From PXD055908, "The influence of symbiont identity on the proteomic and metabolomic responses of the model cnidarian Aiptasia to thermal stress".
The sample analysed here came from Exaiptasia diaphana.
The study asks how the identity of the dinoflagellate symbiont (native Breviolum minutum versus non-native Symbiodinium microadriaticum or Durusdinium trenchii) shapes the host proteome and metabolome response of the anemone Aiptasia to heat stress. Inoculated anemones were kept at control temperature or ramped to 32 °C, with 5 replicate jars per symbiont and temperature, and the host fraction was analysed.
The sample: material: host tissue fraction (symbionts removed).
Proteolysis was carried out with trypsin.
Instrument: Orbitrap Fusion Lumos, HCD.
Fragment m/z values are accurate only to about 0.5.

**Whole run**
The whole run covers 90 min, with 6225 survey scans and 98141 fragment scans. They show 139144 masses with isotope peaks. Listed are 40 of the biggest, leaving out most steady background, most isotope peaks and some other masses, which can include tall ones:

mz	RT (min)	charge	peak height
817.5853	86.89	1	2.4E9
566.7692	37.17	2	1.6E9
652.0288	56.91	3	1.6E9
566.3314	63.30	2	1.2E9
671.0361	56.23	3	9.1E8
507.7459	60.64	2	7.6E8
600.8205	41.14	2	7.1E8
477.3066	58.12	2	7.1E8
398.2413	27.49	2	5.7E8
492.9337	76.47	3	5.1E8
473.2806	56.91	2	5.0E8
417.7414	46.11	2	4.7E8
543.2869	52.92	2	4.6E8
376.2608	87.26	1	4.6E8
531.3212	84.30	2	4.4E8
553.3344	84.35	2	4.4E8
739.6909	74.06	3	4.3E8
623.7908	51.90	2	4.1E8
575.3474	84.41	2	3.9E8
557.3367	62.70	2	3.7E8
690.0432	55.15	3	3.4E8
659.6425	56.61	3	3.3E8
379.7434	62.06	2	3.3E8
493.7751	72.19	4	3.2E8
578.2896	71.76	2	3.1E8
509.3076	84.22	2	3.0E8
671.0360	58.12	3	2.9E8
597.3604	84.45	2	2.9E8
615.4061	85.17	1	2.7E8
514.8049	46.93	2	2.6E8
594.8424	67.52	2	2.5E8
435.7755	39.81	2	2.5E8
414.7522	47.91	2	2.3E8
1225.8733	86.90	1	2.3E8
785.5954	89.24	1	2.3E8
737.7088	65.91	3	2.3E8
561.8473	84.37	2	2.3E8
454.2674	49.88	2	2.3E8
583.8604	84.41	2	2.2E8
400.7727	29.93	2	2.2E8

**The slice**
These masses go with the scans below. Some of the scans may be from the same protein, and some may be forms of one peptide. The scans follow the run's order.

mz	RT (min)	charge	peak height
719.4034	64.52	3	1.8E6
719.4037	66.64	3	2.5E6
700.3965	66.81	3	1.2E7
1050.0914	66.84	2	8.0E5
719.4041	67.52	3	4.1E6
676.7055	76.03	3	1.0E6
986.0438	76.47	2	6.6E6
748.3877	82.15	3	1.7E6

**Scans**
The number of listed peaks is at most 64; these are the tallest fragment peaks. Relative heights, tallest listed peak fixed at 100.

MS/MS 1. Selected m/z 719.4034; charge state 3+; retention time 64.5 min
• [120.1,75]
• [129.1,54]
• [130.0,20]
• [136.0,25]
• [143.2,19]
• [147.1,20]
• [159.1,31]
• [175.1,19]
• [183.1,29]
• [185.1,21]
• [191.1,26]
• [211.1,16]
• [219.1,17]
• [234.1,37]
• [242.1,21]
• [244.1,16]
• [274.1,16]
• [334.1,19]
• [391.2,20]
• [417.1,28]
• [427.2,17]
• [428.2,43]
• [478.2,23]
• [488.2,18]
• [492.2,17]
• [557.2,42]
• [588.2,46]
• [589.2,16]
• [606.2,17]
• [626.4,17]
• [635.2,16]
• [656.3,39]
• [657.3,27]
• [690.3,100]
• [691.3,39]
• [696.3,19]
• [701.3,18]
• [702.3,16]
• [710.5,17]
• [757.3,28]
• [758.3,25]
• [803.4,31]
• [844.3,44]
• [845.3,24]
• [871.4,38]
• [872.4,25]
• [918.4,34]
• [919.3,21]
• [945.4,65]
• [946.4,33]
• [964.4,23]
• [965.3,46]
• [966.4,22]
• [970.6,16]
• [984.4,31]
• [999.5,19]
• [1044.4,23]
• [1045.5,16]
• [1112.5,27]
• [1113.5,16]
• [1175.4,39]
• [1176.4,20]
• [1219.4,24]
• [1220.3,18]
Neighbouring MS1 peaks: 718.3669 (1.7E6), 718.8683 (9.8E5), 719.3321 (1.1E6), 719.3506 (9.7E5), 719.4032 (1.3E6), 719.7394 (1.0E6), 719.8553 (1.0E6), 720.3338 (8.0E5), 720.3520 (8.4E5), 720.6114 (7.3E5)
Best match: KIAAD[Carbamidomethyl]TTLLQVTSTVEPVGR
Confidence: medium, 70%
Source protein: Uncharacterized protein (A0A913XUB9), if the peptide is right
Peak labels:
175.1	y1+
428.2	y4+
557.2	y5+
656.3	y6+
757.3	y7+
844.3	y8+
945.4	y9+
1044.4	y10+
242.1	b2+
871.4	b8+
984.4	b9+
1112.5	b10+
606.2	b11++
845.3	y8+ iso1
872.4	b8+ iso1
946.4	y9+ iso1
1045.5	y10+ iso1
1113.5	b10+ iso1

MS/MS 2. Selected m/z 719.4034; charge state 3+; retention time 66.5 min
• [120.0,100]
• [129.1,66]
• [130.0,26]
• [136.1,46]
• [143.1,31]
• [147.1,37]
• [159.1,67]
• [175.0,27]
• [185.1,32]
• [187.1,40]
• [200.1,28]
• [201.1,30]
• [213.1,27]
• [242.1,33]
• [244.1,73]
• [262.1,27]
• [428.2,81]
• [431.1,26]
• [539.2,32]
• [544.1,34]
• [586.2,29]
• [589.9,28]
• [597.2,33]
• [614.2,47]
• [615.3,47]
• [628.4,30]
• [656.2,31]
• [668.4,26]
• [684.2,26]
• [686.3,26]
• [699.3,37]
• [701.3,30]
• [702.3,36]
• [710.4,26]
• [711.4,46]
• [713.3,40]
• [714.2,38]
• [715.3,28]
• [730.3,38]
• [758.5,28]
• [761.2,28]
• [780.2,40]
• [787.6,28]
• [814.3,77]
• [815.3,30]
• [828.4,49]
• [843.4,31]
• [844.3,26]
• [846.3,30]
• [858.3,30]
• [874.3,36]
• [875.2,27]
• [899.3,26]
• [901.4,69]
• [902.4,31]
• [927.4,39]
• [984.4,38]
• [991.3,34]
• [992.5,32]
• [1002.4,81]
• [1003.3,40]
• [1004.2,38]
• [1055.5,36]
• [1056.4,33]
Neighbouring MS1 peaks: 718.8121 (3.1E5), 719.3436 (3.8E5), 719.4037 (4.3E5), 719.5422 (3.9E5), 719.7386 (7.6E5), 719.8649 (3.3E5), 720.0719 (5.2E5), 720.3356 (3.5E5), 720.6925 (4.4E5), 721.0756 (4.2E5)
Best match: KIAADTTLLQVTSTVE[Carbamidomethyl]PVGR
Confidence: medium, 75%
Source protein: Uncharacterized protein (A0A913XUB9), if the peptide is right
Peak labels:
175.0	y1+
428.2	y4+
614.2	y5+
713.3	y6+
901.4	y8+
1002.4	y9+
242.1	b2+
701.3	b7+
927.4	b9+
1055.5	b10+
628.4	b12++
991.3	b19++
684.2	b7-NH3+
814.3	y7+ or b8+
902.4	y8+ iso1
1003.3	y9+ iso1

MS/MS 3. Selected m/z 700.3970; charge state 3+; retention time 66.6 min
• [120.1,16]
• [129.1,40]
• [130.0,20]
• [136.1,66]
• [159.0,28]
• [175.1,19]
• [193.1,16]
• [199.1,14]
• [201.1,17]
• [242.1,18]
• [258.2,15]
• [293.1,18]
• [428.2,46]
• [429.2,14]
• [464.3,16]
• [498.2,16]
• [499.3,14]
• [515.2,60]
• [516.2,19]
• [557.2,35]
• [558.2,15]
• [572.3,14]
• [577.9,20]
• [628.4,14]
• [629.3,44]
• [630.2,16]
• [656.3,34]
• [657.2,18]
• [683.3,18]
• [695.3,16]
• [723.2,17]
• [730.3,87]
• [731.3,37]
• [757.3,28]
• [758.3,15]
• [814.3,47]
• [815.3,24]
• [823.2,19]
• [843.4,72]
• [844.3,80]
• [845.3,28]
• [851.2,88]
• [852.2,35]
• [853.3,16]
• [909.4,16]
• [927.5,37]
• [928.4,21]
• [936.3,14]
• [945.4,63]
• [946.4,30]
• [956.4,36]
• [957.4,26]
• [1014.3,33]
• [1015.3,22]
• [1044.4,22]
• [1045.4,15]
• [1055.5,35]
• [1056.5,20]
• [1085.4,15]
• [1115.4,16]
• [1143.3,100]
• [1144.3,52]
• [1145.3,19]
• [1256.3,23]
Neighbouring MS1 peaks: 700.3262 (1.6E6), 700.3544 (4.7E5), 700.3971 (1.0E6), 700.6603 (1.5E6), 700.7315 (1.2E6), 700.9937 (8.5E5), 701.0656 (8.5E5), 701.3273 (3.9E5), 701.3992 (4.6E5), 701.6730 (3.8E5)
Best match: KIAADTTLLQVTSTVEPVGR
Confidence: high, 99%
Source protein: Uncharacterized protein (A0A913XUB9)
Peak labels:
175.1	y1+
428.2	y4+
557.2	y5+
656.3	y6+
757.3	y7+
844.3	y8+
945.4	y9+
1044.4	y10+
242.1	b2+
814.3	b8+
927.5	b9+
464.3	b9++
1055.5	b10+
628.4	b12++
683.3	b7-H2O+
909.4	b9-H2O+
572.3	a6+
577.9	b11++ or y11-H2O++
429.2	y4+ iso1
558.2	y5+ iso1
657.2	y6+ iso1
758.3	y7+ iso1
815.3	b8+ iso1
845.3	y8+ iso1
946.4	y9+ iso1
1045.4	y10+ iso1
1056.5	b10+ iso1

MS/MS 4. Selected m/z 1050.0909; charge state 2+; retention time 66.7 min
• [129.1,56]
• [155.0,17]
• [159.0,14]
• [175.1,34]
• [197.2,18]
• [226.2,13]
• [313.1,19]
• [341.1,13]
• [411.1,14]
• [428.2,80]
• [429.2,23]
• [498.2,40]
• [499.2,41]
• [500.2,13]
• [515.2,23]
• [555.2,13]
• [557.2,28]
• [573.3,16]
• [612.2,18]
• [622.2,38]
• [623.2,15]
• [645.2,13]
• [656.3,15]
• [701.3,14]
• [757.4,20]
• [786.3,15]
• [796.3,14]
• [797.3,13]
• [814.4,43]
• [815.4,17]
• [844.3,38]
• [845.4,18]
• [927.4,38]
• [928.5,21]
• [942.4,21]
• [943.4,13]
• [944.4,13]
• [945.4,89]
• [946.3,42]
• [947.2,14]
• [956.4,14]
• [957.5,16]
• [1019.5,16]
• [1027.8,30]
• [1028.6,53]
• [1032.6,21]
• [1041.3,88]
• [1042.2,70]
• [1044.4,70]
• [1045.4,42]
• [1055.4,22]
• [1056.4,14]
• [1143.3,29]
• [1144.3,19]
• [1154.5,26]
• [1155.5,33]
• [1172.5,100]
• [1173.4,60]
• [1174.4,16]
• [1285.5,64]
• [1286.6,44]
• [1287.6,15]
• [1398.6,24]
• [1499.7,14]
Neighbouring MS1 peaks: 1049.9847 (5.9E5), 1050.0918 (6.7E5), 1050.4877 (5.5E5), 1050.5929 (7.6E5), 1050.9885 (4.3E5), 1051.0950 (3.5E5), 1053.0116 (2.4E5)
Same neutral mass as scan 3, at another charge and at about the same time. Recurring here: that scan's y1+, y4+, y5+, y6+, y7+, y8+, y9+ and y10+.
Best match: KIAADTTLLQVTSTVEPVGR
Confidence: high, 99%
Source protein: Uncharacterized protein (A0A913XUB9)
Peak labels:
175.1	y1+
428.2	y4+
557.2	y5+
656.3	y6+
757.4	y7+
844.3	y8+
945.4	y9+
1044.4	y10+
1172.5	y11+
1285.5	y12+
1398.6	y13+
1499.7	y14+
313.1	b3+
499.2	b5+
701.3	b7+
814.4	b8+
927.4	b9+
1055.4	b10+
1154.5	b11+
411.1	y4-NH3+
1155.5	y11-NH3+
796.3	b8-H2O+
786.3	a8+
1041.3	parent-H2O++
429.2	y4+ iso1
500.2	b5+ iso1
815.4	b8+ iso1
845.4	y8+ iso1
928.5	b9+ iso1
946.3	y9+ iso1
1045.4	y10+ iso1
1056.4	b10+ iso1
1173.4	y11+ iso1
1286.6	y12+ iso1

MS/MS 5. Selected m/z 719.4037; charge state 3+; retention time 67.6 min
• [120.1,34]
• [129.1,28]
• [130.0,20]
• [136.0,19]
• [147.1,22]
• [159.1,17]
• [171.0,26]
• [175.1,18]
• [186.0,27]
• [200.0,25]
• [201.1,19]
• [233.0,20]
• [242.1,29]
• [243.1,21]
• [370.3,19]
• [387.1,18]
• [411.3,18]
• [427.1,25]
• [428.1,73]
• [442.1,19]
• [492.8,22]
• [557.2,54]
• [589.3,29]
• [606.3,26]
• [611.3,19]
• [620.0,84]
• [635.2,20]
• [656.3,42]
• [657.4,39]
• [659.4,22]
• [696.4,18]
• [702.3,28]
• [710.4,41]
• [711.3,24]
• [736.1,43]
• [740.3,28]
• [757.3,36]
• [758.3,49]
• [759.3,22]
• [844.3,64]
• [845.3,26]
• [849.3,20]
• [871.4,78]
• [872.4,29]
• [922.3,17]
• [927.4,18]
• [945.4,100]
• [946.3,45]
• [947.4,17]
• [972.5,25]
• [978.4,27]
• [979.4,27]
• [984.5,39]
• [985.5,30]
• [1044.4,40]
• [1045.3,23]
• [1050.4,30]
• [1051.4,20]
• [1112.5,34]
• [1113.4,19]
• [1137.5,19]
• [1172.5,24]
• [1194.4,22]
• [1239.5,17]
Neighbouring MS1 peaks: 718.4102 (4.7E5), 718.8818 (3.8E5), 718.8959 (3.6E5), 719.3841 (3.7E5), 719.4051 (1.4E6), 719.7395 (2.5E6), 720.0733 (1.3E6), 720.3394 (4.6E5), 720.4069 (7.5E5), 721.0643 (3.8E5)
Best match: KIAAD[Carbamidomethyl]TTLLQVTSTVEPVGR
Confidence: low, 40%
Lower-ranked matches: [Carbamidomethyl]-KIAADTTLLQVTSTVEPVGR (very low, 25%); K[Carbamidomethyl]IAADTTLLQVTSTVEPVGR (very low, 5%)
The site of the modification is ambiguous.
Source protein: Uncharacterized protein (A0A913XUB9), if the peptide is right
Peak labels for the leading candidate:
175.1	y1+
428.1	y4+
557.2	y5+
656.3	y6+
757.3	y7+
844.3	y8+
945.4	y9+
1044.4	y10+
1172.5	y11+
922.3	y17++
242.1	b2+
758.3	b7+
871.4	b8+
984.5	b9+
492.8	b9++
1112.5	b10+
606.3	b11++
927.4	y9-H2O+
740.3	b7-H2O+ or y7-NH3+
759.3	b7+ iso1
845.3	y8+ iso1
872.4	b8+ iso1
946.3	y9+ iso1
985.5	b9+ iso1
1045.3	y10+ iso1
1113.4	b10+ iso1

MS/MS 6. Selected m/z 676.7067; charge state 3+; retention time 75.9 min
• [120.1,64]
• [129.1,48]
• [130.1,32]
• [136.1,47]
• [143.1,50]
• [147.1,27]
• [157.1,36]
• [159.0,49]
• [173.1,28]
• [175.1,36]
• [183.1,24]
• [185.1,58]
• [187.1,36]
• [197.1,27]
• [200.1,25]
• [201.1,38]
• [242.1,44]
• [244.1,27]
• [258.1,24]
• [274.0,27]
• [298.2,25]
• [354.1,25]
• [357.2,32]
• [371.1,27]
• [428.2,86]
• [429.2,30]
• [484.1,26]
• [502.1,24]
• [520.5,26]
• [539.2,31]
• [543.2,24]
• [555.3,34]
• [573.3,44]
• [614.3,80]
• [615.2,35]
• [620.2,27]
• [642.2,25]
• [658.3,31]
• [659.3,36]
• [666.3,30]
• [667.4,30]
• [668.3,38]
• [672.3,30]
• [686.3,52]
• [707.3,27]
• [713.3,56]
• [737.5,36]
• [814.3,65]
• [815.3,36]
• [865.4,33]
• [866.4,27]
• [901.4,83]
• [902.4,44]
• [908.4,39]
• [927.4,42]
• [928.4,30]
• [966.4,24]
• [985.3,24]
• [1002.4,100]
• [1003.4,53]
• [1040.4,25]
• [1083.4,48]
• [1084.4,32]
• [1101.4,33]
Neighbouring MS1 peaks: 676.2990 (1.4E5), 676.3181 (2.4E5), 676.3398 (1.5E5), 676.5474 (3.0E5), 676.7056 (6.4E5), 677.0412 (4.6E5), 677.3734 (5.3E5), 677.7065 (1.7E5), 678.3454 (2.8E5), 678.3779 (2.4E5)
Relative to scan 4, this peptide measures about 71.07 Da lighter. Shared peaks include scan 4's y1+ and y4+. Shifted by that mass: that scan's y11+ to 1101.4 (y10+ here).
Best match: IAADTTLLQVTSTVE[Carbamidomethyl]PVGR
Confidence: fairly high, 90%
Source protein: Uncharacterized protein (A0A913XUB9)
Peak labels:
175.1	y1+
428.2	y4+
614.3	y5+
713.3	y6+
814.3	y7+
901.4	y8+
1002.4	y9+
502.1	y9++
1101.4	y10+
672.3	y12++
185.1	b2+
371.1	b4+
573.3	b6+
686.3	b7+
658.3	b13++
354.1	b4-NH3+
668.3	b7-H2O+
157.1	a2+ or y1-H2O+
555.3	b6-H2O+ or b11-H2O++
927.4	b9+ or b18++
429.2	y4+ iso1
815.3	y7+ iso1
902.4	y8+ iso1
1003.4	y9+ iso1

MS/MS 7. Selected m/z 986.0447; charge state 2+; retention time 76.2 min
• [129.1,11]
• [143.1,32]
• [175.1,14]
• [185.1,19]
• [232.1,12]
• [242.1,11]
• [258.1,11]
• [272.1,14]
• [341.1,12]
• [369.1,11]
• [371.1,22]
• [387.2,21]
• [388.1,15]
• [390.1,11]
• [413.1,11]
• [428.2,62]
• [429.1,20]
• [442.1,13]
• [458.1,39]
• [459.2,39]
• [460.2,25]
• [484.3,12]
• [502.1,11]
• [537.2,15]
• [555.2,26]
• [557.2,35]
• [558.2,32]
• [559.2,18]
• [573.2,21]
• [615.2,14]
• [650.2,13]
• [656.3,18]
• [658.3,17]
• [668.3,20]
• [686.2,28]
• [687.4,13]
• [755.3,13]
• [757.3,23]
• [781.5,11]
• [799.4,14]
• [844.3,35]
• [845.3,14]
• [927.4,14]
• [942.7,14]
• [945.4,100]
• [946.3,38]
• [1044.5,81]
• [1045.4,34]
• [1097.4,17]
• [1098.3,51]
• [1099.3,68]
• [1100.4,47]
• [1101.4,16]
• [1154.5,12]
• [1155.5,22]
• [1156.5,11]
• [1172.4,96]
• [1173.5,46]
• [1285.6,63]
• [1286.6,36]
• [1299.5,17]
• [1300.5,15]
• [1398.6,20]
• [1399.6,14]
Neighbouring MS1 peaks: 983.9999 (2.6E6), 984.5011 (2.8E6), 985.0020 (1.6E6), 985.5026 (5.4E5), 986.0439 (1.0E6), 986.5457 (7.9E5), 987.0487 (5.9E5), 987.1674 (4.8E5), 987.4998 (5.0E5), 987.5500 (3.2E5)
Relative to scan 6, the neutral mass is about 57.02 Da lighter. Recurring here: that scan's b2+, b4+, b6+, b7+, y1+ and y4+. Moved by the same mass: that scan's y5+ to 557.2, y6+ to 656.3, y7+ to 757.3, y8+ to 844.3, y9+ to 945.4.
Best match: IAADTTLLQVTSTVEPVGR
Confidence: high, 99%
Source protein: Uncharacterized protein (A0A913XUB9)
Peak labels:
175.1	y1+
232.1	y2+
428.2	y4+
557.2	y5+
656.3	y6+
757.3	y7+
844.3	y8+
945.4	y9+
1044.5	y10+
1172.4	y11+
1285.6	y12+
1398.6	y13+
185.1	b2+
371.1	b4+
573.2	b6+
686.2	b7+
799.4	b8+
927.4	b9+
1154.5	y11-H2O+
1155.5	y11-NH3+
555.2	b6-H2O+
668.3	b7-H2O+
658.3	a7+
429.1	y4+ iso1
687.4	b7+ iso1
845.3	y8+ iso1
946.3	y9+ iso1
1045.4	y10+ iso1
1156.5	y11-NH3+ iso1
1173.5	y11+ iso1
1286.6	y12+ iso1
1399.6	y13+ iso1

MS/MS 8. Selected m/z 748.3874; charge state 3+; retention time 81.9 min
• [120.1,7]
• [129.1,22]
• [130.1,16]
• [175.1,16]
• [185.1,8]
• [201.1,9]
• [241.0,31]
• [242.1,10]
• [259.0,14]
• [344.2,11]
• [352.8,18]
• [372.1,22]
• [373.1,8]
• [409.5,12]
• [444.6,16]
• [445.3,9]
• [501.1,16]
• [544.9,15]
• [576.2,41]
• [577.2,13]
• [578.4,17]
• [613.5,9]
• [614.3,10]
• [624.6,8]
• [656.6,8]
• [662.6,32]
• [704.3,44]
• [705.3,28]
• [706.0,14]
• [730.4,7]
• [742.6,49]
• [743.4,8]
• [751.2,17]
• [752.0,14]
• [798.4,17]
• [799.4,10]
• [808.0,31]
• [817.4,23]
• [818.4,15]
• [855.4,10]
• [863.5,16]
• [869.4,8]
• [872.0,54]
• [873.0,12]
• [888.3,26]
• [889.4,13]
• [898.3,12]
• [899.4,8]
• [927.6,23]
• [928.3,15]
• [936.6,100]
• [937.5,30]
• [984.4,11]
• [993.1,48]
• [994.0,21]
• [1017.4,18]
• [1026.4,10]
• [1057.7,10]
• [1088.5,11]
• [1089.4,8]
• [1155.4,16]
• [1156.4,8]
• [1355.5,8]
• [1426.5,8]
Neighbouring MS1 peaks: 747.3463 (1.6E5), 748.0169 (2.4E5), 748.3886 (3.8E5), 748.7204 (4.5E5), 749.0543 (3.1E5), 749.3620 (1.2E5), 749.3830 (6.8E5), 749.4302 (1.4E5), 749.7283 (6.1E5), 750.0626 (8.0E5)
Best match: [Acetyl]-SELEQLRQEAEALKC[Carbamidomethyl]QIR
Confidence: high, 99%
Source protein: Uncharacterized protein (A0A913XUB9)
Peak labels:
175.1	y1+
576.2	y4+
704.3	y5+
352.8	y5++
817.4	y6+
888.3	y7+
444.6	y7++
1017.4	y8+
1088.5	y9+
544.9	y9++
751.2	y12++
808.0	y13++
872.0	y14++
936.6	y15++
624.6	y15+++
993.1	y16++
662.6	y16+++
1057.7	y17++
259.0	b2+
372.1	b3+
501.1	b4+
898.3	b7+
1026.4	b8+
1155.4	b9+
578.4	b9++
614.3	b10++
1355.5	b11+
1426.5	b12+
927.6	y15-H2O++
241.0	b2-H2O+
344.2	a3+
742.6	parent-H2O+++
577.2	y4+ iso1
818.4	y6+ iso1
889.4	y7+ iso1
899.4	b7+ iso1
1089.4	y9+ iso1
1156.4	b9+ iso1

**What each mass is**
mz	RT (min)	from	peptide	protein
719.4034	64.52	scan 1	KIAAD[Carbamidomethyl]TTLLQVTSTVEPVGR (uncertain)	Uncharacterized protein (A0A913XUB9), if the peptide is right
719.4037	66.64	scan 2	KIAADTTLLQVTSTVE[Carbamidomethyl]PVGR (uncertain)	Uncharacterized protein (A0A913XUB9), if the peptide is right
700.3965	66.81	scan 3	KIAADTTLLQVTSTVEPVGR	Uncharacterized protein (A0A913XUB9)
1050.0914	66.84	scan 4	KIAADTTLLQVTSTVEPVGR	Uncharacterized protein (A0A913XUB9)
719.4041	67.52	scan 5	KIAAD[Carbamidomethyl]TTLLQVTSTVEPVGR (only a guess)	Uncharacterized protein (A0A913XUB9), if the peptide is right
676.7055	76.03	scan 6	IAADTTLLQVTSTVE[Carbamidomethyl]PVGR	Uncharacterized protein (A0A913XUB9)
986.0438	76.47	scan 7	IAADTTLLQVTSTVEPVGR	Uncharacterized protein (A0A913XUB9)
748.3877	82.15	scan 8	[Acetyl]-SELEQLRQEAEALKC[Carbamidomethyl]QIR	Uncharacterized protein (A0A913XUB9)

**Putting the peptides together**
- Scans 3, 4, 6, 7 and 8: 3 peptides of Uncharacterized protein (A0A913XUB9). These scans cover residues 2-19 and 23-42 of its 340 residues. Scans 1, 2 and 5 may belong here too.